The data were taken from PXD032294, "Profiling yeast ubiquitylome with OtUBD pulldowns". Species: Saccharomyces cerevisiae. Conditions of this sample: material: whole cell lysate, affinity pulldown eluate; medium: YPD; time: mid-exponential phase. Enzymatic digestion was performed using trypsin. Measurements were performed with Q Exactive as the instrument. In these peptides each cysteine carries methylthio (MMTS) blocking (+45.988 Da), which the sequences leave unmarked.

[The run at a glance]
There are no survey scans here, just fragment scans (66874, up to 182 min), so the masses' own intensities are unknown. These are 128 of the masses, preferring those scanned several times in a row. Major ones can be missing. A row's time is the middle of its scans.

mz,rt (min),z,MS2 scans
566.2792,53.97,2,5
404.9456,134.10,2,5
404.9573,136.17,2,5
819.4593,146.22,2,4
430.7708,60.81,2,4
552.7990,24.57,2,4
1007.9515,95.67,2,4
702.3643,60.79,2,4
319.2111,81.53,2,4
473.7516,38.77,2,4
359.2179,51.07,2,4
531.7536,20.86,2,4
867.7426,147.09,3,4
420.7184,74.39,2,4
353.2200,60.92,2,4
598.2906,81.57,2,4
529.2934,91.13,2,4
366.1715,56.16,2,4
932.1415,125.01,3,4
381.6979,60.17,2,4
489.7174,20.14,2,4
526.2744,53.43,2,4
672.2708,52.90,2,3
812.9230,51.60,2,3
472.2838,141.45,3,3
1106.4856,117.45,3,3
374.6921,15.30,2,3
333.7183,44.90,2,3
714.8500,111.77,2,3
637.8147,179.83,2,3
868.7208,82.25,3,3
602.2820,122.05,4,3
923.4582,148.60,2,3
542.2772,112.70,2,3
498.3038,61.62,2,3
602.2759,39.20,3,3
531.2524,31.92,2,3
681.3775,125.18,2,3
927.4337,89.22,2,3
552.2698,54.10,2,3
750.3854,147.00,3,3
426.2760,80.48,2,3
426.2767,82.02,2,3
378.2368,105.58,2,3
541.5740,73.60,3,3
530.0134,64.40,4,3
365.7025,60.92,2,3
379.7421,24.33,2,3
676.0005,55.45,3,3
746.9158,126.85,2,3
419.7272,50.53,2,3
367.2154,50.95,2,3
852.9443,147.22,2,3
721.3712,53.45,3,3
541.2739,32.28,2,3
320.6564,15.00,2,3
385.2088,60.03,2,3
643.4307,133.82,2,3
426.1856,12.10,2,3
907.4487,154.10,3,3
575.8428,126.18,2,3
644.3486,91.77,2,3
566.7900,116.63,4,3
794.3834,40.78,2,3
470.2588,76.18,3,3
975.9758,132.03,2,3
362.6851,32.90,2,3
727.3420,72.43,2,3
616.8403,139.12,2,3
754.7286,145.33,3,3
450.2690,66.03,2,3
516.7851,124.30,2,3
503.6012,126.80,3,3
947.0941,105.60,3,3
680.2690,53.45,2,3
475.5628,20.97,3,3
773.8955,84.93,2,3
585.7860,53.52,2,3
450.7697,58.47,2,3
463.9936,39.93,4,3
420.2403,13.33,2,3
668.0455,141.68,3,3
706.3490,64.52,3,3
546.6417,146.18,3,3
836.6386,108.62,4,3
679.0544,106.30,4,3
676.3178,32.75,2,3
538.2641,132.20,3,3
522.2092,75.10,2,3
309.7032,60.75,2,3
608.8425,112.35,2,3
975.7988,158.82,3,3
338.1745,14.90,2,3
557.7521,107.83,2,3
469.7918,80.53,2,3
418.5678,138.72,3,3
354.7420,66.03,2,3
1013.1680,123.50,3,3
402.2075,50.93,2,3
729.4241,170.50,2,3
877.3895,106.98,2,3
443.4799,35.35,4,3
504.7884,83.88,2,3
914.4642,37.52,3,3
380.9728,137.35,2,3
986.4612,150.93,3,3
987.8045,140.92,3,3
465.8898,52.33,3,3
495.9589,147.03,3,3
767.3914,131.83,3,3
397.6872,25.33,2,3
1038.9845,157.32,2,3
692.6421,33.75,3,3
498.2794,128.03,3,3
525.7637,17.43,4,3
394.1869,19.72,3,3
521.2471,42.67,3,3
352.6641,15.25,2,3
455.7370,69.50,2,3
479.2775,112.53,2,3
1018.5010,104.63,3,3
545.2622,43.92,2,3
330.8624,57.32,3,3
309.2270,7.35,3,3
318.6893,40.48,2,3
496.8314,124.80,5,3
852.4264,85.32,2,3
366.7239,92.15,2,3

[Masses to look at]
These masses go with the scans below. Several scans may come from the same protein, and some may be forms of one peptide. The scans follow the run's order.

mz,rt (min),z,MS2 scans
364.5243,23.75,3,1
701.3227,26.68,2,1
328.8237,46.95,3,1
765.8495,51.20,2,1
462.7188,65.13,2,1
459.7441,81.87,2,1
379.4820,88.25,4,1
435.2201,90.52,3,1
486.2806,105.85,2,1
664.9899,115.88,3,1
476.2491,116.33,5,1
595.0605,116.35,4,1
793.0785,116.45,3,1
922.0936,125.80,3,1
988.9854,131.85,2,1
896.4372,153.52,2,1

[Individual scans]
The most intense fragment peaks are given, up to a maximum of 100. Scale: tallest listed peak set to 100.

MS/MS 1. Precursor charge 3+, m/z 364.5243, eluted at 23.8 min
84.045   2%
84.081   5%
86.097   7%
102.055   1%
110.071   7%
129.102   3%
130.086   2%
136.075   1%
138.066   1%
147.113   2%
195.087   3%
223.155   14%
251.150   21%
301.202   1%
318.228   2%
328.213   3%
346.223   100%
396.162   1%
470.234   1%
First choice: GHNSIIGHEK (prob. 90%)
From: ATP-dependent RNA helicase MAK5 (MAK5, P38112)
Peak annotations:
84.045 immonium E-H2O
84.081 immonium K-NH3
86.097 immonium L/I
102.055 immonium E
110.071 immonium H
129.102 y1-H2O
130.086 y1-NH3
147.113 y1
195.087 b2
396.162 b4
470.234 y4

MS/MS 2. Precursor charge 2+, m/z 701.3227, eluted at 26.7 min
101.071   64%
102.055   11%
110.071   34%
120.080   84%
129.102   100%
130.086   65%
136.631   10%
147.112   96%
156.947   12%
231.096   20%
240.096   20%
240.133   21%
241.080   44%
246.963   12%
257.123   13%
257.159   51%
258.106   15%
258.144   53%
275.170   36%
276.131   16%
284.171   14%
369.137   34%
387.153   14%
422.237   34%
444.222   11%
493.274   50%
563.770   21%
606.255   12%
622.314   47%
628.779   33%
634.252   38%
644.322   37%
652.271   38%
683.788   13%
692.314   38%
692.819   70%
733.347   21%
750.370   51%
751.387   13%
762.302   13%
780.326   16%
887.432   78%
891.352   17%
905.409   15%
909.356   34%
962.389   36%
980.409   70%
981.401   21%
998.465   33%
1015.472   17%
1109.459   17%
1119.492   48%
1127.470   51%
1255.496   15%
First choice: EEQQHQEAFQK (prob. 98%)
From: Protein-lysine N-methyltransferase EFM5 (EFM5, P53200)
Peak annotations:
101.071 immonium Q
102.055 a1
110.071 immonium H
120.080 immonium F
129.102 y1-H2O
130.086 y1-NH3
147.112 y1
231.096 a2
240.096 int EQ-H2O
241.080 b2-H2O
257.123 int QQ
257.159 y2-H2O
258.106 int EQ
258.144 y2-NH3
275.170 y2
276.131 int FQ
369.137 b3-H2O
387.153 b3
422.237 y3
444.222 y7++
493.274 y4
563.770 y9-NH3++
622.314 y5
634.252 b5-H2O
652.271 b5
692.314 precursor-H2O++
692.819 precursor-NH3++
733.347 y6-NH3
750.370 y6
762.302 b6-H2O
780.326 b6
887.432 y7
891.352 b7-H2O
909.356 b7
962.389 b8-H2O
980.409 b8
998.465 y8-NH3
1109.459 b9-H2O
1127.470 b9

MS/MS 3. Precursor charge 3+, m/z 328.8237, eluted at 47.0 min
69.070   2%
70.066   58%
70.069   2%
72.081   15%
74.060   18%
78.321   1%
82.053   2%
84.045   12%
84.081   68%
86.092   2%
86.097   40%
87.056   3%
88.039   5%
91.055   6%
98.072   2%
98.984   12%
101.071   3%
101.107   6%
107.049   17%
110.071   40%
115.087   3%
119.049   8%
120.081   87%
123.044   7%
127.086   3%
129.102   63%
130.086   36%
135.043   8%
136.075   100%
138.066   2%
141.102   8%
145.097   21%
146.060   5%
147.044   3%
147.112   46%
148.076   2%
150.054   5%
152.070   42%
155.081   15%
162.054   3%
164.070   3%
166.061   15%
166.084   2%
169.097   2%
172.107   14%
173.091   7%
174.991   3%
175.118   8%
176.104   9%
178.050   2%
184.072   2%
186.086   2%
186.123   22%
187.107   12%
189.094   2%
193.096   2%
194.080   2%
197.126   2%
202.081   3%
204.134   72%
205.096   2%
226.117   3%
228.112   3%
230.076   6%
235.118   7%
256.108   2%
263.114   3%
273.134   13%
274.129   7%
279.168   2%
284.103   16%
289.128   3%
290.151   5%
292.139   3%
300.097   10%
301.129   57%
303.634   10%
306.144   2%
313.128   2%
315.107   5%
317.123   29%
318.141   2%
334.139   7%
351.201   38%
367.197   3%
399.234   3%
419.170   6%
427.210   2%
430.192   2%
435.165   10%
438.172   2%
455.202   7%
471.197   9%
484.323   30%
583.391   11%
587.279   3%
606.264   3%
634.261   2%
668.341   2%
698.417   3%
First choice: YH[+15.9949]PGYFGK (prob. 30%); YHP[+15.9949]GYFGK (prob. 20%)
From: Large ribosomal subunit protein uL15 (RPL28, P02406), if the peptide is right
Peak annotations (top candidate):
70.066 immonium P
74.060 y1++
84.081 immonium K-NH3
101.107 immonium K
110.071 immonium H
120.081 immonium F
127.086 int PG-CO
129.102 y1-H2O
130.086 y1-NH3
136.075 immonium Y
147.112 y1
155.081 int PG
176.104 y3++
186.123 y2-H2O
187.107 y2-NH3
204.134 y2
205.096 int FG
289.128 a2
317.123 b2
318.141 int PGY
351.201 y3
471.197 b4
606.264 a5
634.261 b5
668.341 y6

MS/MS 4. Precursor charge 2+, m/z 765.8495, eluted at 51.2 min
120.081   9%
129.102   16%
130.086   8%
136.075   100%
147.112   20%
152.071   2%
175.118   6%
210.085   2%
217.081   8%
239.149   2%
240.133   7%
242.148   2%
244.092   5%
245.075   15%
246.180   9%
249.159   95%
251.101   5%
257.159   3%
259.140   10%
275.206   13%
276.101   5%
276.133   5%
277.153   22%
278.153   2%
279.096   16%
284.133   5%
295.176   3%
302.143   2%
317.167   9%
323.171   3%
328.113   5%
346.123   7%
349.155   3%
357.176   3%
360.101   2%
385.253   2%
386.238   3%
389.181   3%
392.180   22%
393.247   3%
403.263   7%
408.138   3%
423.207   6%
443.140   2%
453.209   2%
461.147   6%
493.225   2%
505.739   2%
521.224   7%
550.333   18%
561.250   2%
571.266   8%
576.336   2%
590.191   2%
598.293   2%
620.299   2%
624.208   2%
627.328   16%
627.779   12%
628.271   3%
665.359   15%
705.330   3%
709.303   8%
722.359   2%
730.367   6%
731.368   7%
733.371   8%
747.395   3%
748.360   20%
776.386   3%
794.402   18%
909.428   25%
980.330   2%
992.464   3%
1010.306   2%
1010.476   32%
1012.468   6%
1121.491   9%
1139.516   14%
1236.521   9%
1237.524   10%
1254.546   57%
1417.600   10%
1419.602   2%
First choice: LYDETDEDFQKK (prob. 99%)
From: Protein-lysine N-methyltransferase EFM5 (EFM5, P53200)
Peak annotations:
120.081 immonium F
129.102 y1-H2O
130.086 y1-NH3
136.075 immonium Y
147.112 y1
217.081 int TD
245.075 int DE
249.159 a2
251.101 int YD-CO
257.159 int QK
259.140 b2-H2O
275.206 y2
276.133 int FQ
277.153 b2
279.096 int YD
328.113 int DET-H2O
346.123 int DET
360.101 int DED
385.253 y3-H2O
386.238 y3-NH3
392.180 b3
403.263 y3
408.138 int YDE
461.147 int DETD
493.225 a4
505.739 y8++
521.224 b4
550.333 y4
627.779 y10++
665.359 y5
709.303 y11++
776.386 y6-H2O
794.402 y6
909.428 y7
992.464 y8-H2O
1010.476 y8
1139.516 y9
1236.521 y10-H2O
1237.524 y10-NH3
1254.546 y10
1417.600 y11

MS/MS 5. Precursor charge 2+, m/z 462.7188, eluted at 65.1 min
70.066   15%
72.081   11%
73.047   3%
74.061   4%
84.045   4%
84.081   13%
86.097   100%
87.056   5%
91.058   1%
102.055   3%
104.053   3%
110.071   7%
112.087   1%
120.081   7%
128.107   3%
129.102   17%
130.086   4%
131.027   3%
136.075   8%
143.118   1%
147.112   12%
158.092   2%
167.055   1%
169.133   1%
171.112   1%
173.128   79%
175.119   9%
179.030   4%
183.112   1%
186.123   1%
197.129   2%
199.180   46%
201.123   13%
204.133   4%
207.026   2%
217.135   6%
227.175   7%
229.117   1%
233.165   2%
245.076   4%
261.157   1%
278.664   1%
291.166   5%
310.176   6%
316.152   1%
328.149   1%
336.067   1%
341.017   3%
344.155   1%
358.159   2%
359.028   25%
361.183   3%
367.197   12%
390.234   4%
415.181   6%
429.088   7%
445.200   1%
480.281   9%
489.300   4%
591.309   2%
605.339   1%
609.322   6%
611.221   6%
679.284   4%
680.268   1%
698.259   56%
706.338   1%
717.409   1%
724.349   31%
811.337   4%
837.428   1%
First choice: LISCTGER (prob. 98%)
From: Protein-lysine N-methyltransferase EFM5 (EFM5, P53200)
Peak annotations:
74.061 immonium T
84.045 immonium E-H2O
86.097 immonium L/I
102.055 immonium E
112.087 immonium R-NH3
158.092 y1-NH3
175.119 y1
199.180 a2
227.175 b2
344.155 y3-NH3
361.183 y3
611.221 y5
698.259 y6
811.337 y7

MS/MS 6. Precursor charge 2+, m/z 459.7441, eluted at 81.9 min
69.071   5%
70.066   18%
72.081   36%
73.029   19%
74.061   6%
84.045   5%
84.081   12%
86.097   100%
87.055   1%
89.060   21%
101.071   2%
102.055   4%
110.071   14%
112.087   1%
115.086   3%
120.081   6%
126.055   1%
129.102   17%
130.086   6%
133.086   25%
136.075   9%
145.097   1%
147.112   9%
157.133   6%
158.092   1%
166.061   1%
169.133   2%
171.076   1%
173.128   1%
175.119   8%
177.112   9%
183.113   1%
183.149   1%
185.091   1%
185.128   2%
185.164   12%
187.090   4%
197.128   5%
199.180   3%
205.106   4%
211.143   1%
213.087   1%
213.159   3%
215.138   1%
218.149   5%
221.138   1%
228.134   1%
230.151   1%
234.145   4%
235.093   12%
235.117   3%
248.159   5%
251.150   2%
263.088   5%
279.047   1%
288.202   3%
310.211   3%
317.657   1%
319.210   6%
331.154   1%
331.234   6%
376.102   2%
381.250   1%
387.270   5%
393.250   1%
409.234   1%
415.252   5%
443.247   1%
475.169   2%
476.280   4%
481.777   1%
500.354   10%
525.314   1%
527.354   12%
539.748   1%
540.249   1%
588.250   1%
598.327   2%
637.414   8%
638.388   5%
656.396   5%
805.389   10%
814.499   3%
First choice: ICEPVLAK (prob. 99%)
From: ATP-dependent RNA helicase MAK5 (MAK5, P38112)
Peak annotations:
70.066 immonium P
72.081 immonium V
84.045 immonium E-H2O
84.081 immonium K-NH3
86.097 immonium L/I
102.055 immonium E
129.102 y1-H2O
130.086 y1-NH3
147.112 y1
157.133 int LA-CO
169.133 int PV-CO
185.128 int LA
185.164 int VL-CO
197.128 int PV
213.159 int VL
218.149 y2
235.093 a2
263.088 b2
279.047 int CE
310.211 int PVL
331.234 y3
376.102 int CEP
381.250 int PVLA
475.169 int CEPV
527.354 y5
588.250 b5
638.388 y6-H2O
656.396 y6
805.389 y7

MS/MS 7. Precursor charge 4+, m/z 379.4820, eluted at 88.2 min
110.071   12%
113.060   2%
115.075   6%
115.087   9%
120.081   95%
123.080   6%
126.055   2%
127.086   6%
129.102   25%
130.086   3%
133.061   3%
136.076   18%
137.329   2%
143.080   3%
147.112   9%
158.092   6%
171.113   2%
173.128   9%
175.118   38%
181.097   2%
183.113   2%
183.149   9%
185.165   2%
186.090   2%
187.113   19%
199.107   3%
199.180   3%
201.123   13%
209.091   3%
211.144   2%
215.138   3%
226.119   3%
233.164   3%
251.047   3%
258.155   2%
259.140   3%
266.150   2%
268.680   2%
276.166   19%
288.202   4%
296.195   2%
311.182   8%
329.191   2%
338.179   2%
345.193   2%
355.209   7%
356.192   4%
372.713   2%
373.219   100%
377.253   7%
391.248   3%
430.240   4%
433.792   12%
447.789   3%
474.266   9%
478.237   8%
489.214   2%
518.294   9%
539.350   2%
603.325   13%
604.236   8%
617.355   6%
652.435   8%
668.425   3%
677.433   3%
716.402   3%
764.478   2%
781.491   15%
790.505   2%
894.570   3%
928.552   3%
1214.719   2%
First choice: NKKPISLIFTPTR (prob. 98%)
From: ATP-dependent RNA helicase MAK5 (MAK5, P38112)
Peak annotations:
120.081 immonium F
158.092 y1-NH3
171.113 int TP-CO
173.128 int IS-CO
175.118 y1
181.097 int TP-H2O
183.113 int IS-H2O
183.149 int PI-CO
187.113 y3++
199.107 int TP
201.123 int IS
211.144 int PI
226.119 b2-NH3
258.155 y2-H2O
259.140 y2-NH3
276.166 y2
355.209 y3-H2O
356.192 y3-NH3
373.219 y3
391.248 b7++
447.789 b8++
474.266 y4
603.325 y5-H2O
716.402 y6-H2O
781.491 b7
894.570 b8

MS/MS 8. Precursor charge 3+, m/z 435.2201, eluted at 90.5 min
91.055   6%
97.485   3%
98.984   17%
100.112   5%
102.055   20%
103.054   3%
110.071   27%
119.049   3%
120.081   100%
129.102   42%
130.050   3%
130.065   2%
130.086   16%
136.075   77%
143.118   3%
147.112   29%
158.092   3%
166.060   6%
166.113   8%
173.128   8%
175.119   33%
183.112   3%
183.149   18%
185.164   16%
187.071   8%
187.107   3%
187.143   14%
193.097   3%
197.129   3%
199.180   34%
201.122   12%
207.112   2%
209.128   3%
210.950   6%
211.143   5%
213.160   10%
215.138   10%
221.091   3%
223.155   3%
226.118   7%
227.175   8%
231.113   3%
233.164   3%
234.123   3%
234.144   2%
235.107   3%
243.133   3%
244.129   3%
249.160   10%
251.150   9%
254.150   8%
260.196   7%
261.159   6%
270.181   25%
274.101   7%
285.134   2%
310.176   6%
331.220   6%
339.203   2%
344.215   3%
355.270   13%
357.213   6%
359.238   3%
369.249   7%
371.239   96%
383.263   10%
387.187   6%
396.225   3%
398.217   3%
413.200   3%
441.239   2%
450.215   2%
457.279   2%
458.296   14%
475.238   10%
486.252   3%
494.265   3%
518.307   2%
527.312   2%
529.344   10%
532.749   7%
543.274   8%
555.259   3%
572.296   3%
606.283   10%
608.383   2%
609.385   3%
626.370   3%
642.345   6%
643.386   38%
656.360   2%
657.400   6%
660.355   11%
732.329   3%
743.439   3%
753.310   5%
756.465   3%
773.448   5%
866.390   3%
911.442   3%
First choice: none found

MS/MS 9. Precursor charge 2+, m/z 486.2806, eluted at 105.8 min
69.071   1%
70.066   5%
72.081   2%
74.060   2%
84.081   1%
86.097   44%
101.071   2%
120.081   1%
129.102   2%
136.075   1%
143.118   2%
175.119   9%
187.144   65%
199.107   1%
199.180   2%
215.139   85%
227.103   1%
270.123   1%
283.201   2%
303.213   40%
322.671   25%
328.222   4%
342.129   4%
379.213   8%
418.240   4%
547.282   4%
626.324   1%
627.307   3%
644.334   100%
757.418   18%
First choice: TLIPEDKR (prob. 99%)
From: Large ribosomal subunit protein uL15 (RPL28, P02406)
Peak annotations:
70.066 immonium P
74.060 a1
84.081 immonium K-NH3
86.097 immonium L/I
175.119 y1
187.144 a2
199.107 int PE-CO
215.139 b2
227.103 int PE
303.213 y2
322.671 y5++
328.222 b3
342.129 int PED
379.213 y6++
418.240 y3
547.282 y4
626.324 y5-H2O
627.307 y5-NH3
644.334 y5
757.418 y6

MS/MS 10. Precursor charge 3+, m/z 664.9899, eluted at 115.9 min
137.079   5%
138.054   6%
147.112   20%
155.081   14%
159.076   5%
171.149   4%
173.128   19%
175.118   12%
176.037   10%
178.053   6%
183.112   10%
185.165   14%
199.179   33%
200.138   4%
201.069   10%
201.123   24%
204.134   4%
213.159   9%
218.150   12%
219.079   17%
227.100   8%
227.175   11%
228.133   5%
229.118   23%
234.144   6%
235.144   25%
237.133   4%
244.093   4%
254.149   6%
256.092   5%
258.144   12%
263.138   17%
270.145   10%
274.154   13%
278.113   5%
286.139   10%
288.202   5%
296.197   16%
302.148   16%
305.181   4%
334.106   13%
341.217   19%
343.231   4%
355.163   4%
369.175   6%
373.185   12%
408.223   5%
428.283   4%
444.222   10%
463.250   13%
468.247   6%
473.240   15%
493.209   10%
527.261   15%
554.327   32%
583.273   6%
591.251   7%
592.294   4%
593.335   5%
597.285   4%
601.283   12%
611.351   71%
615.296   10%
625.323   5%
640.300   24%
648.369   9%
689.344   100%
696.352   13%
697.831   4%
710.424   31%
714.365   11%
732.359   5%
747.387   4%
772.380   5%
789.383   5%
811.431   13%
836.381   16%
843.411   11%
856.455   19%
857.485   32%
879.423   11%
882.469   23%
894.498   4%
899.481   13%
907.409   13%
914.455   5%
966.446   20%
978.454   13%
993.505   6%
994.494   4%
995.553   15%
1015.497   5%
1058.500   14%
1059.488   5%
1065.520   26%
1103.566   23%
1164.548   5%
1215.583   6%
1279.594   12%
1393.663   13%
First choice: IDLGDTVPGFAAM[+15.9949]PESAASK (prob. 99%)
From: Ceramide synthase LAG1 (LAG1, P38703)
Peak annotations:
147.112 y1
201.123 a2
229.118 b2
234.144 y2
254.149 int VPG
286.139 int DLG
302.148 int PGF
305.181 y3
373.185 int PGFA
444.222 int PGFAA
463.250 y5
592.294 y6
597.285 b6-H2O
615.296 b6
640.300 y13++
689.344 y7
696.352 b7-H2O
714.365 b7
772.380 y8-CH4SO
836.381 y8
907.409 y9
914.455 y10-CH4SO
978.454 y10
1015.497 b10
1279.594 y13

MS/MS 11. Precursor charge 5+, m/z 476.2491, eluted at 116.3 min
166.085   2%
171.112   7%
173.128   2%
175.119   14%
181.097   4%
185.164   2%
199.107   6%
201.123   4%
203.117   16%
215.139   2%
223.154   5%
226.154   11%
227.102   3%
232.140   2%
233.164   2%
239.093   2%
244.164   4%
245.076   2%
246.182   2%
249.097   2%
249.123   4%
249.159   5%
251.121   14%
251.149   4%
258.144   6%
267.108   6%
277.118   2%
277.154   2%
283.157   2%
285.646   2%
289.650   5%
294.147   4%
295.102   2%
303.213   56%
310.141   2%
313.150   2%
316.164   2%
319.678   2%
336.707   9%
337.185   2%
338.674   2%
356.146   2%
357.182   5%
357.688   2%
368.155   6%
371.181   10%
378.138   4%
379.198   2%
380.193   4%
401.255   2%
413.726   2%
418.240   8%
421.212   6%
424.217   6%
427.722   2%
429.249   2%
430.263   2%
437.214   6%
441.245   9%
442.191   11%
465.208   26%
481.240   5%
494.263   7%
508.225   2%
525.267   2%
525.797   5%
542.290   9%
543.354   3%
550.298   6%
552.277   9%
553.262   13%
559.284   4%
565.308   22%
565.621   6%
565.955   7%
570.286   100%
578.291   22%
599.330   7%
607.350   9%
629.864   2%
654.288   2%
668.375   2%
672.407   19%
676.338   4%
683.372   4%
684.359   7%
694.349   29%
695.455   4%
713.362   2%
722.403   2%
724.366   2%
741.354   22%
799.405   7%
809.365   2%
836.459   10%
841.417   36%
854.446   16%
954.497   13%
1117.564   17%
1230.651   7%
First choice: KPTNEIPTEHIYLFEFDKR (prob. 99%)
From: Protein-lysine N-methyltransferase EFM5 (EFM5, P53200)
Peak annotations:
171.112 int PT-CO
175.119 y1
181.097 int PT-H2O
199.107 int PT
223.154 int HI-CO
226.154 b2
249.097 int EH-H2O
249.123 int FE-CO
249.159 int IY-CO
251.149 int HI
267.108 int EH
277.118 int FE
277.154 int IY
283.157 y4++
285.646 b5++
303.213 y2
313.150 int PTN
338.674 y5-H2O++
368.155 int TEH
380.193 int EHI
418.240 y3
421.212 y6++
424.217 b4-NH3
441.245 b4
442.191 int PTNE
465.208 int PTEH
481.240 int TEHI
542.290 a5
552.277 b5-H2O
553.262 b5-NH3
559.284 y8++
565.308 y4
565.621 y13+++
565.955 y13+++ isotope
570.286 b5
578.291 int PTEHI
676.338 y5-H2O
683.372 b6
684.359 y10++
694.349 y5
741.354 int PTEHIY
799.405 y12++
841.417 y6
954.497 y7
1117.564 y8
1230.651 y9

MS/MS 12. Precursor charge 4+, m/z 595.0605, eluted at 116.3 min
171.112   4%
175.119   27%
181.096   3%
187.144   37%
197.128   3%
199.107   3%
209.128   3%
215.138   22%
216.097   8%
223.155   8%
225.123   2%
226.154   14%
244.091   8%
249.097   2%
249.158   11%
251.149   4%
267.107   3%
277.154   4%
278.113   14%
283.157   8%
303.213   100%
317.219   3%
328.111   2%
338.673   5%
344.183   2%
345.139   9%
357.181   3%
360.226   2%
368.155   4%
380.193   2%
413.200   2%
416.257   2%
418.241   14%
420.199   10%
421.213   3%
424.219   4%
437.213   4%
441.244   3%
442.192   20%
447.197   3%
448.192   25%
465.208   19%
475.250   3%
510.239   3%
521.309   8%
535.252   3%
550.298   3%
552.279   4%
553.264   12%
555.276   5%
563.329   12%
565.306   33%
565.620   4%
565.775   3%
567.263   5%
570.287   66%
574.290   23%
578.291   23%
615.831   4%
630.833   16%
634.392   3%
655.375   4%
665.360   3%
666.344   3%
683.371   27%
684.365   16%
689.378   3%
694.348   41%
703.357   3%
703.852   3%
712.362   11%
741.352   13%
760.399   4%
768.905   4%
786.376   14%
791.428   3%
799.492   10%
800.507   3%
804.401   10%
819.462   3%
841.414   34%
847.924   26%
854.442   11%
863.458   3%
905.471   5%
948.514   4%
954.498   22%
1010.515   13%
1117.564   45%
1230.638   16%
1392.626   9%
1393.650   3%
Same neutral mass as scan 11, in a different charge state and at about the same time. Shared peaks include that scan's y5, y6, y6++, y7, y8, y9, y10++ and y13+++.
First choice: KPTNEIPTEHIYLFEFDKR (prob. 99%)
From: Protein-lysine N-methyltransferase EFM5 (EFM5, P53200)
Peak annotations:
171.112 int PT-CO
175.119 y1
181.096 int PT-H2O
199.107 int PT
209.128 b2-NH3
216.097 int TN
223.155 int HI-CO
226.154 b2
244.091 int NE
249.097 int EH-H2O
249.158 int IY-CO
251.149 int HI
267.107 int EH
277.154 int IY
283.157 y4++
303.213 y2
338.673 y5-H2O++
345.139 int TNE
368.155 int TEH
380.193 int EHI
418.241 y3
421.213 y6++
424.219 b4-NH3
441.244 b4
442.192 int PTNE
465.208 int PTEH
475.250 b12+++
552.279 b5-H2O
553.264 b5-NH3
555.276 int PTNEI
565.306 y4
565.620 y13+++
565.775 b10-NH3++
570.287 b5
574.290 b10++
578.291 int PTEHI
615.831 y9++
630.833 b11++
655.375 a6
665.360 b6-H2O
666.344 b6-NH3
683.371 b6
684.365 y10++
694.348 y5
703.357 b12-H2O++
703.852 b12-NH3++
712.362 b12++
741.352 int PTEHIY
760.399 b13-NH3++
768.905 b13++
841.414 y6
847.924 y13++
863.458 b8-H2O
954.498 y7
1010.515 b9
1117.564 y8
1230.638 y9

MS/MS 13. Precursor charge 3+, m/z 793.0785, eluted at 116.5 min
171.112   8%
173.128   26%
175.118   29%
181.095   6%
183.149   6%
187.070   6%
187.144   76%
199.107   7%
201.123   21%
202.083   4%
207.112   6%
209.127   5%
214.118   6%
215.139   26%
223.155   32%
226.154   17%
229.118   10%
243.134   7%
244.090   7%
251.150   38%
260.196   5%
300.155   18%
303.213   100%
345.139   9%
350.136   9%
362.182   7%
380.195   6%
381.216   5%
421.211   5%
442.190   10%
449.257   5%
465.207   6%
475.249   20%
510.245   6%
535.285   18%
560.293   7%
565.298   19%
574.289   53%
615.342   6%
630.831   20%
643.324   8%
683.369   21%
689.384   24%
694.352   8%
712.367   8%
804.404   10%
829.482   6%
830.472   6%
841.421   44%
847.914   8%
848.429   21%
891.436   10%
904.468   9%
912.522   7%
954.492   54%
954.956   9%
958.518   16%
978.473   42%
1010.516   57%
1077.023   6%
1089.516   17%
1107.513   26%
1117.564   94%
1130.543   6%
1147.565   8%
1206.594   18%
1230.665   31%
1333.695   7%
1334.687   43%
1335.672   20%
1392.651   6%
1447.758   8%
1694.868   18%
The same neutral mass as scan 12, at another charge and at about the same time. The peaks in common include that scan's y4, y5, y6, y6++, y7, y8, y9 and y13++.
First choice: KPTNEIPTEHIYLFEFDKR (prob. 99%)
From: Protein-lysine N-methyltransferase EFM5 (EFM5, P53200)
Peak annotations:
171.112 int PT-CO
175.118 y1
181.095 int PT-H2O
199.107 int PT
209.127 b2-NH3
215.139 int EI-CO
223.155 int HI-CO
226.154 b2
243.134 int EI
244.090 int NE
251.150 int HI
303.213 y2
345.139 int TNE
362.182 int EHI-H2O
380.195 int EHI
421.211 y6++
442.190 int PTNE
465.207 int PTEH
565.298 y4
574.289 b10++
630.831 b11++
683.369 b6
694.352 y5
712.367 b12++
841.421 y6
847.914 y13++
904.468 y14++
954.492 y7
1010.516 b9
1117.564 y8
1130.543 b10-NH3
1147.565 b10
1230.665 y9
1694.868 y13

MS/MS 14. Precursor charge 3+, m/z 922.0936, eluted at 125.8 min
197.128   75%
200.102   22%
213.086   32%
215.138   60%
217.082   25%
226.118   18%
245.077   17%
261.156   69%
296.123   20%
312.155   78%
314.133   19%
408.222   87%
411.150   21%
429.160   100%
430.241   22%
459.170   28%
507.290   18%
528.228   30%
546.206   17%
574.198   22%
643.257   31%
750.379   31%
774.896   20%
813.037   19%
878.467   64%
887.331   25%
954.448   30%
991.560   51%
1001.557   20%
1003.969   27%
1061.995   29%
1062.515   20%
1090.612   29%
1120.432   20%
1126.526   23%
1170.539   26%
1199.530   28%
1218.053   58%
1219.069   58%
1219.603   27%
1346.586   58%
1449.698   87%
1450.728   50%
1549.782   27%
First choice: LTDPSEDVDEDVDEDVLKENVFNK (prob. 99%)
From: ATP-dependent RNA helicase MAK5 (MAK5, P38112)
Peak annotations:
197.128 b2-H2O
213.086 int DP
215.138 b2
217.082 int TD
245.077 int ED
261.156 y2
296.123 int TDP-H2O
312.155 b3-H2O
314.133 int TDP
408.222 y3
429.160 int DPSE
459.170 int EDVD
507.290 y4
528.228 int PSEDV
643.257 int PSEDVD
750.379 y6
774.896 y13++
878.467 y7
954.448 y16++
991.560 y8
1003.969 y17++
1090.612 y9
1170.539 b21-NH3++
1218.053 y21++
1449.698 y12

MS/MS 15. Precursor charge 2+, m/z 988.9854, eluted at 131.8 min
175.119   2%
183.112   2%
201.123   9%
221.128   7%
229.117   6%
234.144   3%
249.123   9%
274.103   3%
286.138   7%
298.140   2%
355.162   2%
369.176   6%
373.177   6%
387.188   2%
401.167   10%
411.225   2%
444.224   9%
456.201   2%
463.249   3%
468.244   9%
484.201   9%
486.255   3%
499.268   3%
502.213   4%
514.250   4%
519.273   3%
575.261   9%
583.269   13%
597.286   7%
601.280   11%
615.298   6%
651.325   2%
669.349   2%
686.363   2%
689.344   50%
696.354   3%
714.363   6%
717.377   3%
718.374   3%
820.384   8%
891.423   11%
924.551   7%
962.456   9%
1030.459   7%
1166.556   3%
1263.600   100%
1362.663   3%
Against scan 10, this peptide measures about 15.99 Da lighter. Recurring here: scan 10's b2, b6, b7, y2, y5 and y7. Shifted by that mass: that scan's y8 to 820.384, y9 to 891.423, y10 to 962.456, y13 to 1263.600.
First choice: IDLGDTVPGFAAMPESAASK (prob. 99%)
From: Ceramide synthase LAG1 (LAG1, P38703)
Peak annotations:
201.123 a2
229.117 b2
234.144 y2
274.103 int GDT
286.138 int DLG
387.188 int LGDT
401.167 int DLGD
444.224 int PGFAA
463.249 y5
486.255 a5
514.250 b5
575.261 y6-NH3
597.286 b6-H2O
615.298 b6
689.344 y7
696.354 b7-H2O
714.363 b7
820.384 y8
891.423 y9
962.456 y10
1166.556 y12
1263.600 y13
1362.663 y14

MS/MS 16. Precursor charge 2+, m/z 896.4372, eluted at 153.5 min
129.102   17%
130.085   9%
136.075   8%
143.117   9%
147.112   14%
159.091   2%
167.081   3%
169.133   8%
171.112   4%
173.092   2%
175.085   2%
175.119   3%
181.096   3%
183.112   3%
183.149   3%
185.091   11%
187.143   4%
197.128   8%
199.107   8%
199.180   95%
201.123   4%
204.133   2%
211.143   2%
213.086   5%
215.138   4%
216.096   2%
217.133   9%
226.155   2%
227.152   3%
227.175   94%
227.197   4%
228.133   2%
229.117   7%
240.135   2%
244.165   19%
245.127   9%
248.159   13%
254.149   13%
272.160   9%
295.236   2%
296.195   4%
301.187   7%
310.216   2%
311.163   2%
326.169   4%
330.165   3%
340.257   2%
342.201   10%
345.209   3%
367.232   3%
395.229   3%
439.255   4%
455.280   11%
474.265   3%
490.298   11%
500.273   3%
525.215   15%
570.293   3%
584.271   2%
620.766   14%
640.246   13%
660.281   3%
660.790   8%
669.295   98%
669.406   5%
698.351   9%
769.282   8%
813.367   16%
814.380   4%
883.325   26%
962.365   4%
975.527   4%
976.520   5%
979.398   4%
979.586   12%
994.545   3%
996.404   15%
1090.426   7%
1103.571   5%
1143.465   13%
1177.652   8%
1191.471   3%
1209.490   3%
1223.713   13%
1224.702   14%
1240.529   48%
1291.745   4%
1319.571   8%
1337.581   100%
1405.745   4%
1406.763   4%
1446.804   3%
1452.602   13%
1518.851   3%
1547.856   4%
First choice: LLIDPPFLNEDCQTK (prob. 99%)
From: Protein-lysine N-methyltransferase EFM5 (EFM5, P53200)
Peak annotations:
129.102 y1-H2O
130.085 y1-NH3
147.112 y1
185.091 int DP-CO
199.180 a2
201.123 int ID-CO
213.086 int DP
217.133 int PF-CO
227.175 b2
228.133 int LN
229.117 int ID
245.127 int PF
248.159 y2
326.169 int IDP
340.257 b3
342.201 int LID
439.255 int LIDP
455.280 b4
525.215 y4
620.766 y10++
640.246 y5
660.281 y11-H2O++
669.295 y11++
698.351 int PPFLNE
769.282 y6
883.325 y7
996.404 y8
1143.465 y9
1240.529 y10
1319.571 y11-H2O
1337.581 y11
1452.602 y12

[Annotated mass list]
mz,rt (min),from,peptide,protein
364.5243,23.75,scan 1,GHNSIIGHEK,MAK5
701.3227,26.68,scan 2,EEQQHQEAFQK,EFM5
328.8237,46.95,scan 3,YH[+15.9949]PGYFGK (only a guess),"RPL28, if the peptide is right"
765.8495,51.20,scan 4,LYDETDEDFQKK,EFM5
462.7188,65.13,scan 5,LISCTGER,EFM5
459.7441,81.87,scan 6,ICEPVLAK,MAK5
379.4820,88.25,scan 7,NKKPISLIFTPTR,MAK5
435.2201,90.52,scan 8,unknown,-
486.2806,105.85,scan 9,TLIPEDKR,RPL28
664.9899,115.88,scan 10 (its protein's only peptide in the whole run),IDLGDTVPGFAAM[+15.9949]PESAASK,LAG1 (rests on one peptide)
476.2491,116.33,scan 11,KPTNEIPTEHIYLFEFDKR,EFM5
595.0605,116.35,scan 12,KPTNEIPTEHIYLFEFDKR,EFM5
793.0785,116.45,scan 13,KPTNEIPTEHIYLFEFDKR,EFM5
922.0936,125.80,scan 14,LTDPSEDVDEDVDEDVLKENVFNK,MAK5
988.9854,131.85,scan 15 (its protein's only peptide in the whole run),IDLGDTVPGFAAMPESAASK,LAG1 (rests on one peptide)
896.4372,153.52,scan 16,LLIDPPFLNEDCQTK,EFM5

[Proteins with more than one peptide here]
- Scans 1, 6, 7 and 14: 4 peptides of ATP-dependent RNA helicase MAK5 (MAK5, P38112). These scans cover residues 134-157, 241-253, 266-273 and 749-758 of its 773 residues.
- Scans 2, 4, 5, 11, 12, 13 and 16: 5 peptides of Protein-lysine N-methyltransferase EFM5 (EFM5, P53200). These scans cover residues 28-50, 107-125, 157-171 and 197-204 of its 248 residues.